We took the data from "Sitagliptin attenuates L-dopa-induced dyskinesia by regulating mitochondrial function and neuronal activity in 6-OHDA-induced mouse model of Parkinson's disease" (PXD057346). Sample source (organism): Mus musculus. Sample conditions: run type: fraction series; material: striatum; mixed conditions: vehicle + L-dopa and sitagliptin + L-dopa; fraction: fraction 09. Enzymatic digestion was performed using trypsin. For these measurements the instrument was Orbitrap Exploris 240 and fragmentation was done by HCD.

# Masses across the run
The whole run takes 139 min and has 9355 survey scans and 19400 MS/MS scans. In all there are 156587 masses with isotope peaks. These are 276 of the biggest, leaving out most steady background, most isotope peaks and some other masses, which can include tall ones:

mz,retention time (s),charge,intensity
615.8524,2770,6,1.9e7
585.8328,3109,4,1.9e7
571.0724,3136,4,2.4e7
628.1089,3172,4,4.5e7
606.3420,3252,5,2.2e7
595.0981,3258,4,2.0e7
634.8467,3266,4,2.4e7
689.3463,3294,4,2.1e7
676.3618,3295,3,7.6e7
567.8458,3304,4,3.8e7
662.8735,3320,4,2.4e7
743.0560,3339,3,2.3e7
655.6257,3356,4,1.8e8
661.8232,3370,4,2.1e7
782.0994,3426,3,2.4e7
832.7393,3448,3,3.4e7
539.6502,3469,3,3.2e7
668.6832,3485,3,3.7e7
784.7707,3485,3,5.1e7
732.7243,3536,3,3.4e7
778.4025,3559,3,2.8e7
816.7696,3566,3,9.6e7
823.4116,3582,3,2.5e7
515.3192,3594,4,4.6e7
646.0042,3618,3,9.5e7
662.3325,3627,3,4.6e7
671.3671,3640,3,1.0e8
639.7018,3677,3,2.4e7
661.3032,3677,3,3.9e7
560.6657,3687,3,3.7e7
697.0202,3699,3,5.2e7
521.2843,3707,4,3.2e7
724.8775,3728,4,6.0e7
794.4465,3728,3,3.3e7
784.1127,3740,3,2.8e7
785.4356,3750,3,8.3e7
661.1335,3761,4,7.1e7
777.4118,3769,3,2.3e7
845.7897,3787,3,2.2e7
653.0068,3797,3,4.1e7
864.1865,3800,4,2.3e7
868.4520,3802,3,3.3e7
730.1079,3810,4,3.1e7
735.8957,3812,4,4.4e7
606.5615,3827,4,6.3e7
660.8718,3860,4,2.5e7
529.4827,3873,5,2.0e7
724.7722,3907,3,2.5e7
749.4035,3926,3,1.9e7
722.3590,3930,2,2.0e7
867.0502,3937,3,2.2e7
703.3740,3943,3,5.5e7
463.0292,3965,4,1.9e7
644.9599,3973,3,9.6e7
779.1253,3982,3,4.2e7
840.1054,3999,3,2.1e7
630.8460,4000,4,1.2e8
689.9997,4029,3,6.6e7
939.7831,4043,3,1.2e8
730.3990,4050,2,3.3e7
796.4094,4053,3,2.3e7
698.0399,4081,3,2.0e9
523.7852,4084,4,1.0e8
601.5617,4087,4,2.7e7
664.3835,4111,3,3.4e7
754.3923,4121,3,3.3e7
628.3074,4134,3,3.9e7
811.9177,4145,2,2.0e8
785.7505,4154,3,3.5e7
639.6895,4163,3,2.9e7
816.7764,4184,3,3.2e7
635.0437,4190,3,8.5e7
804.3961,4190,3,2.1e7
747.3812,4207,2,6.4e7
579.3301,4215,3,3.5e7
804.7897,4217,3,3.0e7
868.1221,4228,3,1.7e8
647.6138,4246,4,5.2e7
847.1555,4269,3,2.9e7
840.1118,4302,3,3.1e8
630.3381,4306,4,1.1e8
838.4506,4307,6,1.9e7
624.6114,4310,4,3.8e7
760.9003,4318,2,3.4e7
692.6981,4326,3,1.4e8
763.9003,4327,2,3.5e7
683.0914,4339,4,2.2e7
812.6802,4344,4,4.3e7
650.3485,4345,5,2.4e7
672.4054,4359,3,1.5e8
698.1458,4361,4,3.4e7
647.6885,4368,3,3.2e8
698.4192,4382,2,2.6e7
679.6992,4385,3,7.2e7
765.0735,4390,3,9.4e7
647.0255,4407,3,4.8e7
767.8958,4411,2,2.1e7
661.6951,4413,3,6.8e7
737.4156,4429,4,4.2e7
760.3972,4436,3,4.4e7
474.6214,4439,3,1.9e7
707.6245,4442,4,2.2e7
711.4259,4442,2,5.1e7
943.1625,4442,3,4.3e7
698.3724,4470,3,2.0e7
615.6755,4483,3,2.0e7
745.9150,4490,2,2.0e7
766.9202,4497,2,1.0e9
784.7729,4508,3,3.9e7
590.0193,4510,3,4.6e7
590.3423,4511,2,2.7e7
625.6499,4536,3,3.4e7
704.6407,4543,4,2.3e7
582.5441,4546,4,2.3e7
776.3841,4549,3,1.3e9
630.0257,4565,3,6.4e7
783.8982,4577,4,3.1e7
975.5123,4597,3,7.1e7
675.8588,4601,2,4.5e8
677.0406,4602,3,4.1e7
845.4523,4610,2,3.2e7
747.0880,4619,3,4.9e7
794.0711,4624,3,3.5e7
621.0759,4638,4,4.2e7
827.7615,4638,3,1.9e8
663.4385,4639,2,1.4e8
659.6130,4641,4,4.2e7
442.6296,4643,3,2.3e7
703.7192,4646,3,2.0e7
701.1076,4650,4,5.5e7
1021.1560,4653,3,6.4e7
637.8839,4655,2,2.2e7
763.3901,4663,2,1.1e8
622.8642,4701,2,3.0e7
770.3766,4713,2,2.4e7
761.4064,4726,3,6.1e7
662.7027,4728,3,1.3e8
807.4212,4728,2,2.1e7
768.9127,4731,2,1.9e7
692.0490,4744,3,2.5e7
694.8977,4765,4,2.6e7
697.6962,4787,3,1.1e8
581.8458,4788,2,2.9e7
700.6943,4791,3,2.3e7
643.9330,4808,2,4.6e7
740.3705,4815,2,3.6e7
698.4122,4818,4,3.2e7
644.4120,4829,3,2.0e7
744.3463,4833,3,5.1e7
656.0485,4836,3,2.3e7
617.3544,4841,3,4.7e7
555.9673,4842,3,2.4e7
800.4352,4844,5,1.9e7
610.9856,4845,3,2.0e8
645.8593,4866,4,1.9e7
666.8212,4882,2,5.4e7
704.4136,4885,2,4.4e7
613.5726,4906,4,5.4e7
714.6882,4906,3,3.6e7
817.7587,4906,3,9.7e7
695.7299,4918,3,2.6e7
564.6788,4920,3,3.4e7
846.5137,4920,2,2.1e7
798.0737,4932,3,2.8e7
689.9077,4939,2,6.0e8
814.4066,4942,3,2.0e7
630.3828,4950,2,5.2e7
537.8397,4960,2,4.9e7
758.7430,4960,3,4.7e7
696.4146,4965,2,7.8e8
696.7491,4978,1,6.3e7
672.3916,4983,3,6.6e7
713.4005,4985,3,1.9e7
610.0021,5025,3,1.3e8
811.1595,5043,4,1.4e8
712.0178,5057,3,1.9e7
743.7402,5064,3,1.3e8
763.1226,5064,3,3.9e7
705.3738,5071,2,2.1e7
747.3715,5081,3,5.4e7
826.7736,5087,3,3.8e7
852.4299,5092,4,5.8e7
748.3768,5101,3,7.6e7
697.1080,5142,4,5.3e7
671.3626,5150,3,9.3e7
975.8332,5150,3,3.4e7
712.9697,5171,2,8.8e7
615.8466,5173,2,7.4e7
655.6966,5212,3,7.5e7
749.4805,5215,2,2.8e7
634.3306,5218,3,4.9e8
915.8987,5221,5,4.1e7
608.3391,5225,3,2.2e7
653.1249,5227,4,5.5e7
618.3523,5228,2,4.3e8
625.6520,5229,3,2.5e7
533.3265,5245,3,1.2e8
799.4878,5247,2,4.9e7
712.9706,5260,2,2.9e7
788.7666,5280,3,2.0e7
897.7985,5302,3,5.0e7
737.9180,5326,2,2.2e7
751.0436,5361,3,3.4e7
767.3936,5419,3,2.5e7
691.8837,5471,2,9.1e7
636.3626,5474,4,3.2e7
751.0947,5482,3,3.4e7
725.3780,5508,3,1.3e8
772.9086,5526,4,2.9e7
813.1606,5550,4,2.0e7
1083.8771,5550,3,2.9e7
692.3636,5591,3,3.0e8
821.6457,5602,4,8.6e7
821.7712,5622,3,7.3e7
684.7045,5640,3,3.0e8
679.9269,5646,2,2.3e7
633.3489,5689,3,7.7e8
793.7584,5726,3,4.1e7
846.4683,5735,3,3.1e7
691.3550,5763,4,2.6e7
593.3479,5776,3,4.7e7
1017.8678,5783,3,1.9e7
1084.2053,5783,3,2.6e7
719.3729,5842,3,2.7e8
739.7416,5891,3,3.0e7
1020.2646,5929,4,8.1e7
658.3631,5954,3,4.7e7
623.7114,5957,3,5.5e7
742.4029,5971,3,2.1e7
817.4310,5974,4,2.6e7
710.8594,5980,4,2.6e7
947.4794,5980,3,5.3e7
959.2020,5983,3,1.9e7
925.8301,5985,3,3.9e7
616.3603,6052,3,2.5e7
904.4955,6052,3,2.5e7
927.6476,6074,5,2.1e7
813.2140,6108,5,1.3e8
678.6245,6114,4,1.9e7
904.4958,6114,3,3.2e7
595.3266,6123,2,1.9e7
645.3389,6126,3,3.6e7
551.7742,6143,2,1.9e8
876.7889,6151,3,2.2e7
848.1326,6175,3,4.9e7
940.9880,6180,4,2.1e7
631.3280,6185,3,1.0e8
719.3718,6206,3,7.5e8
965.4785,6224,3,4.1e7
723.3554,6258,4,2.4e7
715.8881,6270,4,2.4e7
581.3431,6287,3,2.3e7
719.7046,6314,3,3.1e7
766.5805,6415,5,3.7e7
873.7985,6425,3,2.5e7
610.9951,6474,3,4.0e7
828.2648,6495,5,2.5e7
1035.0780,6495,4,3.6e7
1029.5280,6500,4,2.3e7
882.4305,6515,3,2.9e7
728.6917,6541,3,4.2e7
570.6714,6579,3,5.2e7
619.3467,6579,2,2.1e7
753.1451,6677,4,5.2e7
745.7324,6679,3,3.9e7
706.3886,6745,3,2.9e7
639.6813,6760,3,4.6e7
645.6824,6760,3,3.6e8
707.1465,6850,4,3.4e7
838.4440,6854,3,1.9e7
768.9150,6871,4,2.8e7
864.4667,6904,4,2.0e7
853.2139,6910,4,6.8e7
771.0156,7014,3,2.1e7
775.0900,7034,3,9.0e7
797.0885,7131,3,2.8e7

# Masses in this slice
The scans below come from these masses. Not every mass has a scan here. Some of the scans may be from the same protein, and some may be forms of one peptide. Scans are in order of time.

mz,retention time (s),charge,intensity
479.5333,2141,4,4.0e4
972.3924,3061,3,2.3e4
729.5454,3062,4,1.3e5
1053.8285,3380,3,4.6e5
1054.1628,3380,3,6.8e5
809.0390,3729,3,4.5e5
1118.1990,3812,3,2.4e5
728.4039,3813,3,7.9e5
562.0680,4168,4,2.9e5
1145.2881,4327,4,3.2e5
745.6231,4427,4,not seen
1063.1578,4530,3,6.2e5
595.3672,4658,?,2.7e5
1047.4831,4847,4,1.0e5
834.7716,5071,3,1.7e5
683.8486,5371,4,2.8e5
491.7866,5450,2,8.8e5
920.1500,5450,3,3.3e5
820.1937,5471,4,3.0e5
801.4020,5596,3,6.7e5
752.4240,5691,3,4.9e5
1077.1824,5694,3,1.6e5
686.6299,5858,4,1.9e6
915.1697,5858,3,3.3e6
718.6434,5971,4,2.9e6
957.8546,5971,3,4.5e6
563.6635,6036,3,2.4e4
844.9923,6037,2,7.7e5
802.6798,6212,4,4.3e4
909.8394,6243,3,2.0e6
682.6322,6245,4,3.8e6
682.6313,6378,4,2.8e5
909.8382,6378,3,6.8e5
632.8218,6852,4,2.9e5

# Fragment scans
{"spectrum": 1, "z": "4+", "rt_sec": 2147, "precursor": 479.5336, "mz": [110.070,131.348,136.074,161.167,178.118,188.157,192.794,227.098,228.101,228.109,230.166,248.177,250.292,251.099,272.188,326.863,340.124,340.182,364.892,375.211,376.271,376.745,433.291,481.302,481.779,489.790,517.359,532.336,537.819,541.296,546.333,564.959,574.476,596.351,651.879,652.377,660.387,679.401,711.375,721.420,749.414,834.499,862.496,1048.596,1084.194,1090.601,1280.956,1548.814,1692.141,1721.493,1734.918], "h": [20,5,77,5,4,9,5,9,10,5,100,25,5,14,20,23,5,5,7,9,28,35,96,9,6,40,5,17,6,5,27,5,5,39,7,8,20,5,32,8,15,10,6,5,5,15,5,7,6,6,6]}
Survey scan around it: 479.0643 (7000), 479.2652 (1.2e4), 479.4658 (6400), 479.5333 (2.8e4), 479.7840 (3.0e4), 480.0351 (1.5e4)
Fragment ions: no ion series assigned
Suggested sequence: no confident match

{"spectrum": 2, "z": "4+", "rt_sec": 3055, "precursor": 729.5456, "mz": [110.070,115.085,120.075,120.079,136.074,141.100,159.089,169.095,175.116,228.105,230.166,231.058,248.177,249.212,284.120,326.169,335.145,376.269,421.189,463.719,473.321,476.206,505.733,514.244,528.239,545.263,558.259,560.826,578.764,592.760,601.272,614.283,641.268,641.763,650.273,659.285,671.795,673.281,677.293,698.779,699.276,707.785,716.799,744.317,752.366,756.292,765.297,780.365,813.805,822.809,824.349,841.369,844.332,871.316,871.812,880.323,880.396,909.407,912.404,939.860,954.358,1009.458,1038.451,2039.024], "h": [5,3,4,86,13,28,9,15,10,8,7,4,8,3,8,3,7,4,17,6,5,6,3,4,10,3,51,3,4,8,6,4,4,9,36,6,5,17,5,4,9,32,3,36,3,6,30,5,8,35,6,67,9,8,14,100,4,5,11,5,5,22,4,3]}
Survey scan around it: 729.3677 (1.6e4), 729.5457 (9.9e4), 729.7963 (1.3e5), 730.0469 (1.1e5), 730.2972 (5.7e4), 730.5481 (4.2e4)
Fragment ions:
175.12: y1 +R
558.26: y4 +GYY
673.28: y5 +D
744.32: y6 +A
841.37: y7 +P
421.19: y7^2
912.40: y8 +A
1009.46: y9 +P
578.76: y10^2 +F
463.72: b7^2
528.24: b8^2 +E
592.76: b9^2 +E
650.27: b10^2 +D
707.79: b11^2 +D
765.30: b12^2 +D
822.81: b13^2 +D
880.32: b14^2 +D
824.35: y7-17
780.37: b6-17
909.41: b7-17
1038.45: b8-17
641.27: b10-18^2
641.76: b10-17^2
698.78: b11-18^2
699.28: b11-17^2
756.29: b12-18^2
813.81: b13-18^2
871.32: b14-18^2
871.81: b14-17^2
141.10: PA-28 internal
169.10: PA internal
231.06: DD internal
284.12: PAD internal
120.08: imm F
136.07: imm Y
Suggested sequence: RSYSRFEEEDDDDDFPAPADGYYR [99%]

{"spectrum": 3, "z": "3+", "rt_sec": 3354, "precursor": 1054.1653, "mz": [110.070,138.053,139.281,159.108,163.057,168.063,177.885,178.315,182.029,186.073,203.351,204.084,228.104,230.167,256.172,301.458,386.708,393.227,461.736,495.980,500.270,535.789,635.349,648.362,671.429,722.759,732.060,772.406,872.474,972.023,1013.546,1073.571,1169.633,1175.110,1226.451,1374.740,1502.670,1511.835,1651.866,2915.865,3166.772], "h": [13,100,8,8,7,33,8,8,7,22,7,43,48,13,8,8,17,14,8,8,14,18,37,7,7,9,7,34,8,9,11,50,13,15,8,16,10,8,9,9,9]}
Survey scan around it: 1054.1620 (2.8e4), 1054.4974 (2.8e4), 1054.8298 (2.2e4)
Fragment ions:
393.23: b1 +(tmt)-Y
635.35: b3 +LE
772.41: b4 +H
386.71: b4^2
500.27: b6^2 +VQ
535.79: b7^2 +A
1169.63: b8 +V
138.05: HexNAc fragment
168.06: HexNAc-2H2O
186.07: HexNAc-H2O
204.08: HexNAc
648.36: Y0^3
1073.57: Y1^2
1175.11: Y2^2
110.07: imm H
230.17: tag ion
Suggested sequence: (tmt)-YLEHVQAVITVNATR plus an N-glycan near 1216 Da; its composition is open, taking the precursor as the M+1 isotope peak [90%]

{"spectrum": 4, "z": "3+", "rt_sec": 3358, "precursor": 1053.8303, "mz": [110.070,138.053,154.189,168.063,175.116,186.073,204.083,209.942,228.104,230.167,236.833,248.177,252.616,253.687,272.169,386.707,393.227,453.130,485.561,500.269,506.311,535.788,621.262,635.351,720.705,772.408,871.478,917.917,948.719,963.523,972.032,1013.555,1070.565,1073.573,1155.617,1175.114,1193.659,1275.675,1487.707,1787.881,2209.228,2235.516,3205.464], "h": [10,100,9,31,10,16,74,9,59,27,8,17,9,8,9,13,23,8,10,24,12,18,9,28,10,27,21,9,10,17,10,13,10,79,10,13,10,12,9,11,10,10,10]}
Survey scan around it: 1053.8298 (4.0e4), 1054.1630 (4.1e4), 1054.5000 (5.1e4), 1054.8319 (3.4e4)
Fragment ions:
175.12: y1 +R
393.23: b1 +(tmt)-Y
506.31: b2 +L
635.35: b3 +E
772.41: b4 +H
386.71: b4^2
871.48: b5 +V
500.27: b6^2 +Q
1070.57: b7 +A
535.79: b7^2
138.05: HexNAc fragment
168.06: HexNAc-2H2O
186.07: HexNAc-H2O
204.08: HexNAc
972.03: Y0^2
1073.57: Y1^2
1175.11: Y2^2
110.07: imm H
230.17: tag ion
Suggested sequence: (tmt)-YLEHVQAVITVNATR with an N-glycan of about 1216 Da, composition not settled [90%]

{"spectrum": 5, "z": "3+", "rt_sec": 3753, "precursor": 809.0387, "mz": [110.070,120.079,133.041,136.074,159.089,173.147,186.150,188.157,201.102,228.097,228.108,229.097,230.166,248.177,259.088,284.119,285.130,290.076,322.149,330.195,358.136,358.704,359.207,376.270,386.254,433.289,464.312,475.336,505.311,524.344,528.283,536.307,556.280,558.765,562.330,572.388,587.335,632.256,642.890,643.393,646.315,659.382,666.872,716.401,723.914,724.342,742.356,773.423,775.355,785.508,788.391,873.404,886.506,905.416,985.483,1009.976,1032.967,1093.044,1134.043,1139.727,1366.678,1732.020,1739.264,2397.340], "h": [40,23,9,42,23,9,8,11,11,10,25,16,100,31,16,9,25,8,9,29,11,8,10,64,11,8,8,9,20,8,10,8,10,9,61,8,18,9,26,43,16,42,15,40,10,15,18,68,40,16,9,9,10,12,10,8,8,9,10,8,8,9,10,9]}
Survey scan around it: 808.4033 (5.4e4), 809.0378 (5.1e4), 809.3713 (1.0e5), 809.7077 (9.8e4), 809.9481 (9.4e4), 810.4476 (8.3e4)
Fragment ions:
376.27: y1 +K(tmt)
505.31: y2 +E
562.33: y3 +G
659.38: y4 +P
330.20: y4^2
716.40: y5 +G
358.70: y5^2
773.42: y6 +G
886.51: y7 +L
285.13: b2 +FH
556.28: b5 +TGI
742.36: b6 +W
905.42: b7 +Y
724.34: b6-18
632.26: b10-18^2
528.28: a5
259.09: EE internal
284.12: PGE internal
290.08: C(cam)E internal
110.07: imm H
120.08: imm F
133.04: imm C(cam)
136.07: imm Y
159.09: imm W
230.17: tag ion
Suggested sequence: FHTGIWYSC(cam)EEELGGPGEK(tmt) [99%]

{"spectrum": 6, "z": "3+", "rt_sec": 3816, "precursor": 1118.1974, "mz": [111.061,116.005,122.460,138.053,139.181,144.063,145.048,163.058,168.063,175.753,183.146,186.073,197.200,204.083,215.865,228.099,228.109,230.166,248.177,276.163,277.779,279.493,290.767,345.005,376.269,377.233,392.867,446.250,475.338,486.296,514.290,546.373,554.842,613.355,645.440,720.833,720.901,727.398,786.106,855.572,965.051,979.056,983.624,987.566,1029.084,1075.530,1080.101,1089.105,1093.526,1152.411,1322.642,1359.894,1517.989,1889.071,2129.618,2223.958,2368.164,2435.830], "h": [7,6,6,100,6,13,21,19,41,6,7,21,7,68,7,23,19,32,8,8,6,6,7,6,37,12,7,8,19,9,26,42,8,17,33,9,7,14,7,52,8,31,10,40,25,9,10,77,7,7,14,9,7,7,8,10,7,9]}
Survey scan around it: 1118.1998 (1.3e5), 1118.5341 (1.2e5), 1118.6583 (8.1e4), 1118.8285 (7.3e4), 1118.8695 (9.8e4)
Fragment ions:
376.27: y1 +K(tmt)
475.34: y2 +V
546.37: y3 +A
645.44: y4 +V
855.57: y6 +PL
377.23: b1 +(tmt)-F
514.29: b2 +H
613.36: b3 +V
727.40: b4 +N
486.30: a2
138.05: HexNAc fragment
144.06: HexNAc fragment
168.06: HexNAc-2H2O
186.07: HexNAc-H2O
204.08: HexNAc
987.57: Y0^2
1089.11: Y1^2
230.17: tag ion
Suggested sequence: (tmt)-FHVNYTQPLVAVK(tmt) carrying about 1378 Da of N-glycan of unsettled composition [90%]

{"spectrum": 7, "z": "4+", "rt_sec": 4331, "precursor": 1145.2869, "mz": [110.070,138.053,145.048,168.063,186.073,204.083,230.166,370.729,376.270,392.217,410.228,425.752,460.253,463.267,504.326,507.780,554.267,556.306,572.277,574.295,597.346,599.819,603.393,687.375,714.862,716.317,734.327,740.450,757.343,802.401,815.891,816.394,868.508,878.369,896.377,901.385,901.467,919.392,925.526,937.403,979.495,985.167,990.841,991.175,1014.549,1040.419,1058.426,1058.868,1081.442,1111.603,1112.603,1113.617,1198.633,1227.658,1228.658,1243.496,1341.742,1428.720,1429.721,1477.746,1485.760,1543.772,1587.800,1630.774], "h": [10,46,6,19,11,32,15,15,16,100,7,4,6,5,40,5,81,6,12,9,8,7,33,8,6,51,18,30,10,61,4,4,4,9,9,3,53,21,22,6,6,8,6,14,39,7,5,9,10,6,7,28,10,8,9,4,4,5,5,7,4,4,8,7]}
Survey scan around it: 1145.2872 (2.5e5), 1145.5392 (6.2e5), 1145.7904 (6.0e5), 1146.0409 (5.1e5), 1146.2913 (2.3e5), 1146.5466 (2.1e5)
Fragment ions: no ion series assigned
Suggested sequence: no peptide assigned

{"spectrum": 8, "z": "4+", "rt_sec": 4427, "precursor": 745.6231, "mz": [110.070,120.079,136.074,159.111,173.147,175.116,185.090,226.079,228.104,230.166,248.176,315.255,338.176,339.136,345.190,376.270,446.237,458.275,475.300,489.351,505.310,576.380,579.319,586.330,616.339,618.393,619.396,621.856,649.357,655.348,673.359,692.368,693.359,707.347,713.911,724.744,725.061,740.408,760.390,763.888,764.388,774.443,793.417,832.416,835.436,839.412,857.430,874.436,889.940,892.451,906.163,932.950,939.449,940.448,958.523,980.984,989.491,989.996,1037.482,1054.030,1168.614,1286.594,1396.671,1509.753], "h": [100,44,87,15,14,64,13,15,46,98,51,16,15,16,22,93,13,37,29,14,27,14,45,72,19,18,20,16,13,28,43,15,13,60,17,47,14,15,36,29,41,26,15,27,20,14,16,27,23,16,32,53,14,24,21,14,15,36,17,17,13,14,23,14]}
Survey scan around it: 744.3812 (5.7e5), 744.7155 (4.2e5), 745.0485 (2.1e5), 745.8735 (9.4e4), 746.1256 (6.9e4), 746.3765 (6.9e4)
Fragment ions:
175.12: y1 +R
338.18: y2 +Y
579.32: y4 +QI
707.35: y11^2
763.89: y12^2 +I
832.42: y13^2 +H
932.95: y15^2 +SN
989.49: y16^2 +L
345.19: b1 +(tmt)-D
458.28: b2 +L
586.33: b3 +Q
673.36: b4 +S
760.39: b5 +S
874.44: b6 +N
1396.67: y11-17
1509.75: y12-17
980.98: y16-17^2
655.35: b4-18
339.14: SNH internal
110.07: imm H
120.08: imm F
136.07: imm Y
230.17: tag ion
764.39: y12^2+i
Suggested sequence: (tmt)-DLQSSNQLSNHISSLFREDQIYR [99%]

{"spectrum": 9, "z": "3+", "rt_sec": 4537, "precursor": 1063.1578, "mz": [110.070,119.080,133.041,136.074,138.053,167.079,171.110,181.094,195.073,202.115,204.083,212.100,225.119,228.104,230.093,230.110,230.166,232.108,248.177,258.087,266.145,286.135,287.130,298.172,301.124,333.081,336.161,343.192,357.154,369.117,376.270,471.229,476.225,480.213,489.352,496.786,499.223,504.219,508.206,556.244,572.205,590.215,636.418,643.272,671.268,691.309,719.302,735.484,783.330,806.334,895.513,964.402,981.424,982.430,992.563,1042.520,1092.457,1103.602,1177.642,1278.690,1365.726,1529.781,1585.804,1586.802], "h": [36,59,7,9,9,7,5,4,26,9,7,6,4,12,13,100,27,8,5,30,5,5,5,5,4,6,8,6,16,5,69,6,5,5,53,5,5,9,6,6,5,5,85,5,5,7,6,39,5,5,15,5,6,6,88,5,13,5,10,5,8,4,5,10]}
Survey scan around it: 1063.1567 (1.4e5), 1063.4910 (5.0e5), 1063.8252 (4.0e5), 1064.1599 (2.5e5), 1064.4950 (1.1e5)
Fragment ions:
376.27: y1 +K(tmt)
489.35: y2 +I
636.42: y3 +F
735.48: y4 +V
895.51: y5 +C(cam)
992.56: y6 +P
496.79: y6^2
1177.64: y8 +GQ
1278.69: y9 +T
1365.73: y10 +S
1585.80: y12 +GY
1042.52: y16^2
230.11: b2 +TQ
343.19: b3 +L
1103.60: y7-17
212.10: b2-18
202.12: a2
171.11: LG internal
230.09: PC(cam)-28 internal
258.09: PC(cam) internal
286.14: LGD internal
287.13: TGQ internal
301.12: HY internal
333.08: GDC(cam) internal
336.16: PTH internal
357.15: PC(cam)V internal
499.22: PTHY internal
504.22: PC(cam)VF internal
556.24: PTHYG internal
719.30: PTHYGY internal
110.07: imm H
133.04: imm C(cam)
136.07: imm Y
230.17: tag ion
Suggested sequence: TQLGDC(cam)SGIGDPTHYGYSTGQPC(cam)VFIK(tmt) [99%]

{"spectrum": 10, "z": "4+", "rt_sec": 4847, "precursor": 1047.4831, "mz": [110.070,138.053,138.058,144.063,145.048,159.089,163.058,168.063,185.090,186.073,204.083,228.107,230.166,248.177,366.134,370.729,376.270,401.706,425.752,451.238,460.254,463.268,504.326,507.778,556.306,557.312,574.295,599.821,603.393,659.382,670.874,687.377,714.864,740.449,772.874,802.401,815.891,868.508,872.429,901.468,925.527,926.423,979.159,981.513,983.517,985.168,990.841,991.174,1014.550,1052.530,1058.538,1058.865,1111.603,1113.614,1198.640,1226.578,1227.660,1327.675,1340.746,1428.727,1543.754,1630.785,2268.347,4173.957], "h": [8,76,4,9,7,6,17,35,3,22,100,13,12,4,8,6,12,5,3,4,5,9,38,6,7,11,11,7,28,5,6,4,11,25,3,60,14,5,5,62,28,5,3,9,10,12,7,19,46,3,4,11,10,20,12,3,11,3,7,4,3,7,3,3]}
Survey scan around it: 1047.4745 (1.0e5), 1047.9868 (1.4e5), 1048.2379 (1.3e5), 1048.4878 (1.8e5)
Fragment ions:
376.27: y1 +K(tmt)
504.33: y2 +Q
603.39: y3 +V
740.45: y4 +H
370.73: y4^2
868.51: y5 +Q
925.53: y6 +G
463.27: y6^2
1111.60: y7 +W
556.31: y7^2
1198.64: y8 +S
599.82: y8^2
1327.68: y9 +E
1428.73: y10 +T
714.86: y10^2
1543.75: y11 +D
1630.79: y12 +S
815.89: y12^2
460.25: b2 +(tmt)-TE
574.30: b3 +N
687.38: b4 +L
802.40: b5 +D
901.47: b6 +V
1014.55: b7 +I
1113.61: b8 +V
1227.66: b9 +N
1340.75: b10 +I
659.38: a4
138.05: HexNAc fragment
144.06: HexNAc fragment
168.06: HexNAc-2H2O
186.07: HexNAc-H2O
204.08: HexNAc
366.13: HexHexNAc
990.84: Y0^3
1058.54: Y1^3
110.07: imm H
159.09: imm W
230.17: tag ion
991.17: Y0^3+i
1058.87: Y1^3+i
Suggested sequence: (tmt)-TENLDVIVNISDTESWGQHVQK(tmt) plus an N-glycan near 1216 Da; its composition is open [90%]

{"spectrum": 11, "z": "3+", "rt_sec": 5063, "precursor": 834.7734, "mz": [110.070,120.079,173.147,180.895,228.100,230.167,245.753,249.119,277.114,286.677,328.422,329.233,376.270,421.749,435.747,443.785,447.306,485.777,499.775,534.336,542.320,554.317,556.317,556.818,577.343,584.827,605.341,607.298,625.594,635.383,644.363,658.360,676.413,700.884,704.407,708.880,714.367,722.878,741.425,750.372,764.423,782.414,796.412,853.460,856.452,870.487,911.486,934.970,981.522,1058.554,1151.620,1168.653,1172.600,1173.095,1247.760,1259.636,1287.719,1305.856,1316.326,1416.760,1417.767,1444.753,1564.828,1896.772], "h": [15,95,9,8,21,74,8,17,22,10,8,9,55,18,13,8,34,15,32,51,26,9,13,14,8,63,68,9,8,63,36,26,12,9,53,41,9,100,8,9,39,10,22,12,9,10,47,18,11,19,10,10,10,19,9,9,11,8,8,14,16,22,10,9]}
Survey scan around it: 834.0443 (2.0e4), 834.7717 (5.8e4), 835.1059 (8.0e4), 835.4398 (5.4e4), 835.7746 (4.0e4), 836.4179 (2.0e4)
Fragment ions:
376.27: y1 +K(tmt)
447.31: y2 +A
534.34: y3 +S
635.38: y4 +T
764.42: y5 +E
911.49: y6 +F
1058.55: y7 +F
870.49: b6
435.75: b6^2
499.78: b7^2 +Q
556.32: b8^2 +L
1168.65: b9 +G
584.83: b9^2
658.36: b10^2 +F
1444.75: b11 +E
722.88: b11^2
796.41: b12^2 +F
554.32: b3-17
853.46: b6-17
981.52: b7-17
1151.62: b9-17
714.37: b11-17^2
1416.76: a11
249.12: FE-28 internal
277.11: FE internal
120.08: imm F
230.17: tag ion
556.82: b8^2+i
1417.77: a11+i
Suggested sequence: (tmt)-GQRLGEQLGFEFFETSAK(tmt) [99%]

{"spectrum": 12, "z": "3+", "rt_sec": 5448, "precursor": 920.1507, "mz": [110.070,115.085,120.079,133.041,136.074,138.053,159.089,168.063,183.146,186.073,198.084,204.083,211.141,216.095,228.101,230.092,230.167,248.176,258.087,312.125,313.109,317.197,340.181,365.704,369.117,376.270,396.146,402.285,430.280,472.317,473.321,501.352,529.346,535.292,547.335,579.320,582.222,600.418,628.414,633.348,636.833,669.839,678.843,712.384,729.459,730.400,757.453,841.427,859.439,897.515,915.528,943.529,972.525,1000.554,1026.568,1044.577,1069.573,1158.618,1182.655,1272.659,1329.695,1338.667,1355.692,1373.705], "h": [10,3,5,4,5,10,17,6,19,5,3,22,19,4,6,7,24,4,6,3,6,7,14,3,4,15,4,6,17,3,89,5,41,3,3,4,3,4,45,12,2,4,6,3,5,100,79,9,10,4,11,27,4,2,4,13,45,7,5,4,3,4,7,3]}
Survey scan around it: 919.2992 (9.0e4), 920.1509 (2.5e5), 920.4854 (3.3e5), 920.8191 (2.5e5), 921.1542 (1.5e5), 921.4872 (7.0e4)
Fragment ions: no ion series assigned
Suggested sequence: unidentified

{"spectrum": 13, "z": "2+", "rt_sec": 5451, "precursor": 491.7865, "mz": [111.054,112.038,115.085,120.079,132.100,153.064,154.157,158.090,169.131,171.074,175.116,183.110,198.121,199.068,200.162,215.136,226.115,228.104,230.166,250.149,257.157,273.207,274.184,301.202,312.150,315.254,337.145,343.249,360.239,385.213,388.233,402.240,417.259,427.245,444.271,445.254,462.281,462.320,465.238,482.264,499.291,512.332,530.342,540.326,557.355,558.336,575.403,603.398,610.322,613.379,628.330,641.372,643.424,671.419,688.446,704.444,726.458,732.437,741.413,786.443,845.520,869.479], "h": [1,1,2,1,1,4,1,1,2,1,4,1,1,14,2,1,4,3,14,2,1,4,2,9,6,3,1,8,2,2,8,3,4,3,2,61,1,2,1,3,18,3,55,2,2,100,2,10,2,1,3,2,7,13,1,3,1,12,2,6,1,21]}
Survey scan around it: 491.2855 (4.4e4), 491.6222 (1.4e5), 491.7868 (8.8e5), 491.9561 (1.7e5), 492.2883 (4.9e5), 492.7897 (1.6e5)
Fragment ions: no ion series assigned
Suggested sequence: unassigned

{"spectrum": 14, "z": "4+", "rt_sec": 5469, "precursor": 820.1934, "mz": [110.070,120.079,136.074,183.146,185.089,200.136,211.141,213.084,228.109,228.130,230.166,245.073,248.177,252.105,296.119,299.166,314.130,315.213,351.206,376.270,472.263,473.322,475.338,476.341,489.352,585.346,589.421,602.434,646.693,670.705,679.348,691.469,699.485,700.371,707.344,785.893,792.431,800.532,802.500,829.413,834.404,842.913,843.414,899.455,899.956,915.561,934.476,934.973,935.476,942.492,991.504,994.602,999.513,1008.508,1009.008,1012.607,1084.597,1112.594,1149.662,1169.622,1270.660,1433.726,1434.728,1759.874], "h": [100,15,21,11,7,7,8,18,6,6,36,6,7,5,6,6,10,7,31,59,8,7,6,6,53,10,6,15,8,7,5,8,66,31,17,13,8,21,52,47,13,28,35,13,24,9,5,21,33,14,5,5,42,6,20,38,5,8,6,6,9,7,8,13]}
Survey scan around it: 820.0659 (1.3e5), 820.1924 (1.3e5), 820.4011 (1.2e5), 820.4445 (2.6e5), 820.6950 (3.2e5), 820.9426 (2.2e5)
Fragment ions:
376.27: y1 +K(tmt)
489.35: y2 +I
602.43: y3 +I
699.49: y4 +P
800.53: y5 +T
915.56: y6 +D
1012.61: y7 +P
1149.66: y8 +H
472.26: b2 +(tmt)-QN
585.35: b3 +L
700.37: b4 +D
829.41: b5 +E
942.49: b6 +L
999.51: b7 +G
1112.59: b8 +I
1169.62: b9 +G
1270.66: b10 +T
1433.73: b11 +Y
785.89: b12^2 +H
842.91: b13^2 +N
899.46: b14^2 +I
934.97: b15^2 +A
1008.51: b16^2 +F
994.60: y7-18
834.40: b13-17^2
1084.60: a8
183.15: PI-28 internal
185.09: PD-28 internal
200.14: NL-28 internal
211.14: PI internal
213.08: PD internal
228.13: NL internal
245.07: DE internal
252.11: HN internal
296.12: PDT-18 internal
299.17: NIA internal
314.13: PDT internal
110.07: imm H
120.08: imm F
136.07: imm Y
230.17: tag ion
843.41: b13^2+i
899.96: b14^2+i
935.48: b15^2+i
1434.73: b11+i
Suggested sequence: (tmt)-QNLDELGIGTYHNIAFIHPDTPIIK(tmt) [99%]

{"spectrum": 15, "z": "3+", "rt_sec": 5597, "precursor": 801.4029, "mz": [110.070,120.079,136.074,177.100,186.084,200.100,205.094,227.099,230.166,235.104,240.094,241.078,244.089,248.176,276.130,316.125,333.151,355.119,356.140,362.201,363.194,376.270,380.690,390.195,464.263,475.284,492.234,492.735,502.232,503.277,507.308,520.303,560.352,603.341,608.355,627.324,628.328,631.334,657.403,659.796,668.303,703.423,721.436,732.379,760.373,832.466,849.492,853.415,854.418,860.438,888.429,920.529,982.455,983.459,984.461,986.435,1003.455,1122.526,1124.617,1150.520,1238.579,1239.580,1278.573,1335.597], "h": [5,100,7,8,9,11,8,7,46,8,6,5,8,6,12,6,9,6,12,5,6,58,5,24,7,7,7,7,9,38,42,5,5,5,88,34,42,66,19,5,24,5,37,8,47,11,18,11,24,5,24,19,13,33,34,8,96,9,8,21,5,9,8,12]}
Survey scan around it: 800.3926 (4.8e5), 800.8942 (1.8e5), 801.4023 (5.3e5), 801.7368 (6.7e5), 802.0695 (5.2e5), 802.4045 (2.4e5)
Fragment ions:
376.27: y1 +K(tmt)
507.31: y2 +M
608.36: y3 +T
721.44: y4 +L
849.49: y5 +Q
920.53: y6 +A
1124.62: y8 +GF
390.20: b1 +(tmt)-C(cam)
503.28: b2 +I
631.33: b3 +Q
760.37: b4 +E
888.43: b5 +Q
1003.46: b6 +D
1150.52: b7 +F
1278.57: b8 +Q
1335.60: b9 +G
703.42: y4-18
832.47: y5-17
986.44: b6-17
362.20: a1
475.28: a2
603.34: a3
732.38: a4
860.44: a5
1122.53: a7
177.10: GF-28 internal
186.08: QG internal
200.10: AQ internal
205.09: GF internal
244.09: QD internal
276.13: FQ internal
333.15: FQG internal
120.08: imm F
230.17: tag ion
Suggested sequence: (tmt)-C(cam)IQEQDFQGFAQLTMK(tmt) [99%]

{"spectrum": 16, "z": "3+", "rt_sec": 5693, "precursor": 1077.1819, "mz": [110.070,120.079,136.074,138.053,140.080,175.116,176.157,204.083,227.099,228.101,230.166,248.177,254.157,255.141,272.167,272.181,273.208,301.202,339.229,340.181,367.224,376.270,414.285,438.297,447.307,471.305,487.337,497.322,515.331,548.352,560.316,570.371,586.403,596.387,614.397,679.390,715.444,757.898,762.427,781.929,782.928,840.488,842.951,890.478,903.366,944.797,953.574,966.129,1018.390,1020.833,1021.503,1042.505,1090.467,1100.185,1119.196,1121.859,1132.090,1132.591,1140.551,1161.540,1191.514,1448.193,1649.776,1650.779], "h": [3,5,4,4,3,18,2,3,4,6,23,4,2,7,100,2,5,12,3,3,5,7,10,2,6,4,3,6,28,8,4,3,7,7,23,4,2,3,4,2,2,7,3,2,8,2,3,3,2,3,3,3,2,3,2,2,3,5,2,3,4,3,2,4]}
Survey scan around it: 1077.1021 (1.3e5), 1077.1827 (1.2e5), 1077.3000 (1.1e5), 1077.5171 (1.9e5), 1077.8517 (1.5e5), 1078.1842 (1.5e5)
Fragment ions: no ion series assigned
Suggested sequence: no peptide assigned

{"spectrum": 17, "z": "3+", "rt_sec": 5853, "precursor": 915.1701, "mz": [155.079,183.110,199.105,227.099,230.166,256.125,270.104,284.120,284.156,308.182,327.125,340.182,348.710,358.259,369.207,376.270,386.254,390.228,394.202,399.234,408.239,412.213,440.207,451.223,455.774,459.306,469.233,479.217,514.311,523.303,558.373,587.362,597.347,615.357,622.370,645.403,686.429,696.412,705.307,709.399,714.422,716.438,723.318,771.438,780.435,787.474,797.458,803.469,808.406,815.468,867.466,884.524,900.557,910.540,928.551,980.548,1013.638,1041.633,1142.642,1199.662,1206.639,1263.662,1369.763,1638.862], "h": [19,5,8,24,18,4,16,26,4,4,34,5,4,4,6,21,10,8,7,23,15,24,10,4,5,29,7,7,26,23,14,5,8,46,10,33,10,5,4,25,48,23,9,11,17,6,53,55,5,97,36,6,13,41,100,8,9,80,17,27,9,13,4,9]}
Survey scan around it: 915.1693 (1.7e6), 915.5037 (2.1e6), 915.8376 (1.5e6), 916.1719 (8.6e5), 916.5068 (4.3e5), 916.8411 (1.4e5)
Fragment ions:
376.27: y1 +K(tmt)
523.30: y2 +M(ox)
622.37: y3 +V
709.40: y4 +S
780.44: y5 +A
867.47: y6 +S
980.55: y7 +I
1206.64: y9 +PE
1263.66: y10 +G
386.25: b2 +(tmt)-GV
514.31: b3 +Q
615.36: b4 +T
714.42: b5 +V
815.47: b6 +T
928.55: b7 +L
1041.63: b8 +I
459.31: y2-64
558.37: y3-64
645.40: y4-64
716.44: y5-64
803.47: y6-64
1142.64: y9-64
1199.66: y10-64
1369.76: y12-64
1638.86: y15-64
597.35: b4-18
696.41: b5-18
797.46: b6-18
910.54: b7-18
358.26: a2
587.36: a4
686.43: a5
787.47: a6
900.56: a7
1013.64: a8
155.08: PG internal
199.11: PE-28 internal
227.10: PE internal
270.10: PGD internal
284.12: GPE internal
327.13: PGDG internal
340.18: PEI internal
440.21: PGDGI internal
230.17: tag ion
Suggested sequence: (tmt)-GVQTVTLIPGDGIGPEISASVM(ox)K(tmt) [99%]

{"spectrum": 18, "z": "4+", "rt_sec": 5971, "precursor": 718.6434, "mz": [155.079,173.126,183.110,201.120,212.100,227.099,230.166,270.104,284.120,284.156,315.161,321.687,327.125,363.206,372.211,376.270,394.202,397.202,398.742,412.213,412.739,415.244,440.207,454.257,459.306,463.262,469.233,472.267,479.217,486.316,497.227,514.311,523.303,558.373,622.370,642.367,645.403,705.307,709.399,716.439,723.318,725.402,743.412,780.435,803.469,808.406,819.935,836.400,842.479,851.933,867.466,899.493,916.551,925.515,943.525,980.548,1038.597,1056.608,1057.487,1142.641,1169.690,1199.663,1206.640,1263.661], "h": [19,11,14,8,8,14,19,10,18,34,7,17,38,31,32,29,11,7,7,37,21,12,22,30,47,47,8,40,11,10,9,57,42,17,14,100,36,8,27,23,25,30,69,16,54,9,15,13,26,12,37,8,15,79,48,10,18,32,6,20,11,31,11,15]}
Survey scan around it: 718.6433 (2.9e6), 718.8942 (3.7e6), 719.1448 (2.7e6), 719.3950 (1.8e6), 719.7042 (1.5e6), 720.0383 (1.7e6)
Against scan 17, the neutral mass is about 128.06 Da heavier. The peaks in common include scan 17's y2, y3, y4, y5, y6, y7, y9 and y10. Shifted by that mass: that scan's b2 to 514.31 (b4 here), b3 to 642.37 (b5 here), b4 to 743.41 (b6 here), b5 to 842.48 (b7 here), b6 to 943.53 (b8 here).
Fragment ions:
376.27: y1 +K(tmt)
523.30: y2 +M(ox)
622.37: y3 +V
709.40: y4 +S
780.44: y5 +A
867.47: y6 +S
980.55: y7 +I
1206.64: y9 +PE
1263.66: y10 +G
851.93: y15^2
415.24: b3 +(tmt)-AGG
514.31: b4 +V
642.37: b5 +Q
743.41: b6 +T
842.48: b7 +V
943.53: b8 +T
1056.61: b9 +L
1169.69: b10 +I
459.31: y2-64
558.37: y3-64
645.40: y4-64
716.44: y5-64
803.47: y6-64
916.55: y7-64
1142.64: y9-64
1199.66: y10-64
819.94: y15-64^2
725.40: b6-18
925.52: b8-18
1038.60: b9-18
486.32: a4
155.08: PG internal
173.13: TV-28 internal
183.11: TV-18 internal
201.12: TV internal
227.10: PE internal
270.10: PGD internal
284.12: GPE internal
327.13: PGDG internal
397.20: IGPE internal
440.21: PGDGI internal
497.23: PGDGIG internal
230.17: tag ion
Suggested sequence: (tmt)-AGGVQTVTLIPGDGIGPEISASVM(ox)K(tmt) [99%]

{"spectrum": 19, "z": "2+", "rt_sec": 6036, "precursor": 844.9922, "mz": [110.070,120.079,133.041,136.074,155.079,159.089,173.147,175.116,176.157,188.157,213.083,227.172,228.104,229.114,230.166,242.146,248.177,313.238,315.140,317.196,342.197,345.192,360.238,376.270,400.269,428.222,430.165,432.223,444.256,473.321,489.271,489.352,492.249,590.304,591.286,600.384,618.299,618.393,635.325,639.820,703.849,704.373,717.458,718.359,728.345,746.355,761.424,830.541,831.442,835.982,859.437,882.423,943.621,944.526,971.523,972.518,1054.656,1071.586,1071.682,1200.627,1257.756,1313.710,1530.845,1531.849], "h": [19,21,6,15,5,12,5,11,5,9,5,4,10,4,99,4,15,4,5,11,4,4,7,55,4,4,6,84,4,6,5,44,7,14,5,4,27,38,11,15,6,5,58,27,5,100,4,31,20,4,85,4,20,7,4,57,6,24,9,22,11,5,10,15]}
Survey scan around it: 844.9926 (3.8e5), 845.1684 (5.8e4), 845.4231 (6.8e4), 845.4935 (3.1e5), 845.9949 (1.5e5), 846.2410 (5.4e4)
Fragment ions:
376.27: y1 +K(tmt)
489.35: y2 +L
618.39: y3 +E
717.46: y4 +V
830.54: y5 +I
943.62: y6 +L
1071.68: y7 +Q
1257.76: y8 +W
317.20: b1 +(tmt)-S
432.22: b2 +D
618.30: b3 +W
746.36: b4 +Q
859.44: b5 +L
972.52: b6 +I
1071.59: b7 +V
1200.63: b8 +E
1313.71: b9 +L
600.38: y3-18
1054.66: y7-17
728.35: b4-18
590.30: a3
718.36: a4
831.44: a5
944.53: a6
835.98: precursor-18^2
227.17: LI internal
229.11: VE internal
242.15: QL internal
315.14: WQ internal
342.20: IVE internal
428.22: WQL internal
430.17: DWQ internal
159.09: imm W
230.17: tag ion
Suggested sequence: (tmt)-SDWQLIVELK(tmt) [99%]

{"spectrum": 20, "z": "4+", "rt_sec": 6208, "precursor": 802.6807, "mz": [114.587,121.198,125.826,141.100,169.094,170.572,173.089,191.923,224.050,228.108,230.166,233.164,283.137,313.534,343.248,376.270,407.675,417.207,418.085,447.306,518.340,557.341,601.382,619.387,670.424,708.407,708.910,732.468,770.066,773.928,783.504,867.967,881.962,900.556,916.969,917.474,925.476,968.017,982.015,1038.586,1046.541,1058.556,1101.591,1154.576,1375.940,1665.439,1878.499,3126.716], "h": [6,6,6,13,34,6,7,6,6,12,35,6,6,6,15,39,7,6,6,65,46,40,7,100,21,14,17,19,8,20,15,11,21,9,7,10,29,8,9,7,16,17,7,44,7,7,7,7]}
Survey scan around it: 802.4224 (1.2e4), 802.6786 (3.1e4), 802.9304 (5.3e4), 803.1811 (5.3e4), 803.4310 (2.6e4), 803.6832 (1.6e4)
Fragment ions:
376.27: y1 +K(tmt)
447.31: y2 +A
518.34: y3 +A
619.39: y4 +T
732.47: y5 +I
900.56: y7 +PA
343.25: b1 +(tmt)-L
557.34: b3 +VD
670.42: b4 +I
783.50: b5 +I
1058.56: b7 +C(cam)D
708.41: b8^2 +K(tmt)
773.93: b9^2 +M
881.96: b11^2 +SE
925.48: b12^2 +S
982.02: b13^2 +L
1046.54: b14^2 +E
1154.58: b16^2 +TD
601.38: y4-18
916.97: b12-17^2
141.10: PA-28 internal
169.09: PA internal
173.09: TA internal
230.17: tag ion
708.91: b8^2+i
917.47: b12-17^2+i
Suggested sequence: (tmt)-LVDIIC(cam)DK(tmt)MSESLETDPAITAAK(tmt) [99%]

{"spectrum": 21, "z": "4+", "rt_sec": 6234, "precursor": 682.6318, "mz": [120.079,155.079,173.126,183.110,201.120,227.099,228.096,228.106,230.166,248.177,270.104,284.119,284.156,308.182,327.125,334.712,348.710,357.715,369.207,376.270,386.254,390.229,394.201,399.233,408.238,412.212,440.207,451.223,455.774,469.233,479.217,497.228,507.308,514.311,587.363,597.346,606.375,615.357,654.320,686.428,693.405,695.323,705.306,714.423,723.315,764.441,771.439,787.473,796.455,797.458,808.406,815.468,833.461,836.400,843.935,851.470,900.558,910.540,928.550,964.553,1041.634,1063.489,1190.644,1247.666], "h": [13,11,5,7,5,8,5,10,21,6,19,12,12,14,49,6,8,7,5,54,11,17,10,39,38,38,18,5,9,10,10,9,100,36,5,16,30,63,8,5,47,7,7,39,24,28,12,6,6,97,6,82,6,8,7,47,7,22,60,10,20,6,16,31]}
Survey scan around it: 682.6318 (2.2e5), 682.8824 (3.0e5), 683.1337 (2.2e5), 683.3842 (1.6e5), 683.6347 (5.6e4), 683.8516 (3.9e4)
Against scan 17, this peptide measures about 15.99 Da lighter. Recurring here: scan 17's b2, b3, b4, b5, b6, b7, b8 and y1. Shifted by that mass: that scan's y2 to 507.31, y3 to 606.38, y4 to 693.41, y5 to 764.44, y6 to 851.47.
Fragment ions:
376.27: y1 +K(tmt)
507.31: y2 +M
606.38: y3 +V
693.41: y4 +S
764.44: y5 +A
851.47: y6 +S
964.55: y7 +I
1190.64: y9 +PE
1247.67: y10 +G
843.94: y15^2
386.25: b2 +(tmt)-GV
514.31: b3 +Q
615.36: b4 +T
714.42: b5 +V
815.47: b6 +T
928.55: b7 +L
1041.63: b8 +I
833.46: y6-18
597.35: b4-18
797.46: b6-18
910.54: b7-18
587.36: a4
686.43: a5
787.47: a6
900.56: a7
155.08: PG internal
173.13: TV-28 internal
183.11: TV-18 internal
201.12: TV internal
227.10: PE internal
270.10: PGD internal
284.12: GPE internal
327.13: PGDG internal
440.21: PGDGI internal
497.23: PGDGIG internal
230.17: tag ion
Suggested sequence: (tmt)-GVQTVTLIPGDGIGPEISASVMK(tmt) [99%]

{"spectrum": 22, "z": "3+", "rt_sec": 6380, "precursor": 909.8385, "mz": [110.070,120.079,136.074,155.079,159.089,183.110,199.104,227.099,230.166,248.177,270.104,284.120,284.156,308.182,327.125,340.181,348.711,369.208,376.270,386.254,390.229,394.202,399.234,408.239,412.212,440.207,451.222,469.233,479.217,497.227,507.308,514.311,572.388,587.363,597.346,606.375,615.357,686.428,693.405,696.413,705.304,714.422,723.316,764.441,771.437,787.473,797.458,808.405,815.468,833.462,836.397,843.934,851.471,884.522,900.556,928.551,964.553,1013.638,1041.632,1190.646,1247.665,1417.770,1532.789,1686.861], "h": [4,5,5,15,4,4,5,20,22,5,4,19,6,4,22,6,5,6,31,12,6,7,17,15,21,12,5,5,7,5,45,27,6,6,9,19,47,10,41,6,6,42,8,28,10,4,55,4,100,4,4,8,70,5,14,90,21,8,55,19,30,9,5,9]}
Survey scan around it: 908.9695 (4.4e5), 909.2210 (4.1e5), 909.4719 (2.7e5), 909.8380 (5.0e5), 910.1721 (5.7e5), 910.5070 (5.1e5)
The same neutral mass as scan 21, in a different charge state, but 2 min later. The peaks in common include that scan's y3, y4, y5, y6, y7, y9, y10 and y15^2.
Fragment ions:
376.27: y1 +K(tmt)
507.31: y2 +M
606.38: y3 +V
693.41: y4 +S
764.44: y5 +A
851.47: y6 +S
964.55: y7 +I
1190.65: y9 +PE
1247.67: y10 +G
1417.77: y12 +GI
1532.79: y13 +D
1686.86: y15 +PG
843.93: y15^2
386.25: b2 +(tmt)-GV
514.31: b3 +Q
615.36: b4 +T
714.42: b5 +V
815.47: b6 +T
928.55: b7 +L
1041.63: b8 +I
833.46: y6-18
597.35: b4-18
696.41: b5-18
797.46: b6-18
587.36: a4
686.43: a5
787.47: a6
900.56: a7
1013.64: a8
155.08: PG internal
199.10: PE-28 internal
227.10: PE internal
270.10: PGD internal
284.12: GPE internal
327.13: PGDG internal
340.18: PEI internal
440.21: PGDGI internal
497.23: PGDGIG internal
230.17: tag ion
Suggested sequence: (tmt)-GVQTVTLIPGDGIGPEISASVMK(tmt) [99%]

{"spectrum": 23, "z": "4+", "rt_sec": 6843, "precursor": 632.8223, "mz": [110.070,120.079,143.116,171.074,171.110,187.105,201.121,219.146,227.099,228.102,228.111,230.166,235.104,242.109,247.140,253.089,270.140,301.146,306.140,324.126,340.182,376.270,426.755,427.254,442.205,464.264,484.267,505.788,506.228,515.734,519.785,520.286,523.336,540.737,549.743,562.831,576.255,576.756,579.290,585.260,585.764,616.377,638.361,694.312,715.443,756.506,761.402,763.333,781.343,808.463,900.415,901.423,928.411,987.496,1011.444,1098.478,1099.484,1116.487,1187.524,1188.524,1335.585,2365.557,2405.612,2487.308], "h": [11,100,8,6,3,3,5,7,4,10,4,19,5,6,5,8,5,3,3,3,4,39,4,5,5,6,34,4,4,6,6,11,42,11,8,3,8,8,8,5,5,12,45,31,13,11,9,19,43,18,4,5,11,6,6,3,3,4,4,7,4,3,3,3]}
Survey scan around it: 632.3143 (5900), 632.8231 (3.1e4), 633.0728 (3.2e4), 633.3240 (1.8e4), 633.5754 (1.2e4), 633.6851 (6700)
Fragment ions:
376.27: y1 +K(tmt)
523.34: y2 +F
638.36: y3 +D
808.46: y5 +GI
464.26: b2 +(tmt)-YA
579.29: b3 +D
694.31: b4 +D
781.34: b5 +S
928.41: b6 +F
1116.49: b8 +TS
1187.52: b9 +A
763.33: b5-18
1011.44: b7-18
1098.48: b8-18
900.42: a6
143.12: GI-28 internal
171.11: GI internal
187.11: VS internal
201.12: TV internal
219.15: FV-28 internal
235.10: SF internal
247.14: FV internal
306.14: SAF internal
120.08: imm F
230.17: tag ion
1099.48: b8-18+i
Suggested sequence: (tmt)-YADDSFTSAFVSTVGIDFK(tmt) [99%]

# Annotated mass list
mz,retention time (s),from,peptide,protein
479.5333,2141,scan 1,not assigned,-
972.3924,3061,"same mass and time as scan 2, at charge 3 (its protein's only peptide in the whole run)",RSYSRFEEEDDDDDFPAPADGYYR,Sv2a (rests on one peptide)
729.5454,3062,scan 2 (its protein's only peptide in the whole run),RSYSRFEEEDDDDDFPAPADGYYR,Sv2a (rests on one peptide)
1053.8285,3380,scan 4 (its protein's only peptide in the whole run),"(tmt)-YLEHVQAVITVNATR with an N-glycan of about 1216 Da, composition not settled",Pcsk2 (rests on one peptide)
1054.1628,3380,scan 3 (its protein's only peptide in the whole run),"(tmt)-YLEHVQAVITVNATR with an N-glycan of about 1216 Da, composition not settled, taking the precursor as the M+1 isotope peak",Pcsk2 (rests on one peptide)
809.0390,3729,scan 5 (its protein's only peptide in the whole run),FHTGIWYSC(cam)EEELGGPGEK(tmt),Gsg1l (rests on one peptide)
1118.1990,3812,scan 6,(tmt)-FHVNYTQPLVAVK(tmt) carrying about 1378 Da of N-glycan of unsettled composition,Atp1b2
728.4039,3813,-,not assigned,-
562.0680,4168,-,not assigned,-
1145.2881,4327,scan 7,not assigned,-
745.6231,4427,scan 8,(tmt)-DLQSSNQLSNHISSLFREDQIYR,G6pdx (or a close relative)
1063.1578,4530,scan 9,TQLGDC(cam)SGIGDPTHYGYSTGQPC(cam)VFIK(tmt),Atp1b2
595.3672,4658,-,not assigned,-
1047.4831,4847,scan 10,"(tmt)-TENLDVIVNISDTESWGQHVQK(tmt) with an N-glycan of about 1216 Da, composition not settled",Atp1b2
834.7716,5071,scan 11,(tmt)-GQRLGEQLGFEFFETSAK(tmt),Rab3c
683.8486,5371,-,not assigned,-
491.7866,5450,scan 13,not assigned,-
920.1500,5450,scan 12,not assigned,-
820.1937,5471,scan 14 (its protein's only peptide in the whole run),(tmt)-QNLDELGIGTYHNIAFIHPDTPIIK(tmt),Prkag2 (rests on one peptide)
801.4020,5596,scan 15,(tmt)-C(cam)IQEQDFQGFAQLTMK(tmt),Mvd
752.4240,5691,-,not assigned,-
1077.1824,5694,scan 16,not assigned,-
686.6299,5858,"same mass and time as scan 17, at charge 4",(tmt)-GVQTVTLIPGDGIGPEISASVM(ox)K(tmt),Idh3a
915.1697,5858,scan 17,(tmt)-GVQTVTLIPGDGIGPEISASVM(ox)K(tmt),Idh3a
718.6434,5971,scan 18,(tmt)-AGGVQTVTLIPGDGIGPEISASVM(ox)K(tmt),Idh3a
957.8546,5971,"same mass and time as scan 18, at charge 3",(tmt)-AGGVQTVTLIPGDGIGPEISASVM(ox)K(tmt),Idh3a
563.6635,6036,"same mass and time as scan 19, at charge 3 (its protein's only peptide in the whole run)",(tmt)-SDWQLIVELK(tmt),Eif5b (rests on one peptide)
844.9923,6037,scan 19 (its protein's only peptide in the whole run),(tmt)-SDWQLIVELK(tmt),Eif5b (rests on one peptide)
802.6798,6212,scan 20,(tmt)-LVDIIC(cam)DK(tmt)MSESLETDPAITAAK(tmt),Rab3c
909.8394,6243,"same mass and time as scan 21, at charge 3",(tmt)-GVQTVTLIPGDGIGPEISASVMK(tmt),Idh3a
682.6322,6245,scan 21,(tmt)-GVQTVTLIPGDGIGPEISASVMK(tmt),Idh3a
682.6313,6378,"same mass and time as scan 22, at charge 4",(tmt)-GVQTVTLIPGDGIGPEISASVMK(tmt),Idh3a
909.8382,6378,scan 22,(tmt)-GVQTVTLIPGDGIGPEISASVMK(tmt),Idh3a
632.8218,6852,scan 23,(tmt)-YADDSFTSAFVSTVGIDFK(tmt),Rab3c

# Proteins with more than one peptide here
- Scans 6, 9 and 10: 3 peptides of Sodium/potassium-transporting ATPase subunit beta-2 (Atp1b2, P14231). These scans cover residues 88-109, 155-181 and 235-247 of its 290 residues.
- Scans 11, 20 and 23: 3 peptides of Ras-related protein Rab-3C (Rab3c, P62823). These scans cover residues 50-68, 158-175 and 187-209 of its 227 residues.
- Scans 17, 18, 21 and 22: 2 peptides of Isocitrate dehydrogenase [NAD] subunit alpha, mitochondrial (Idh3a, Q9D6R2). These scans cover residues 28-52 of its 366 residues.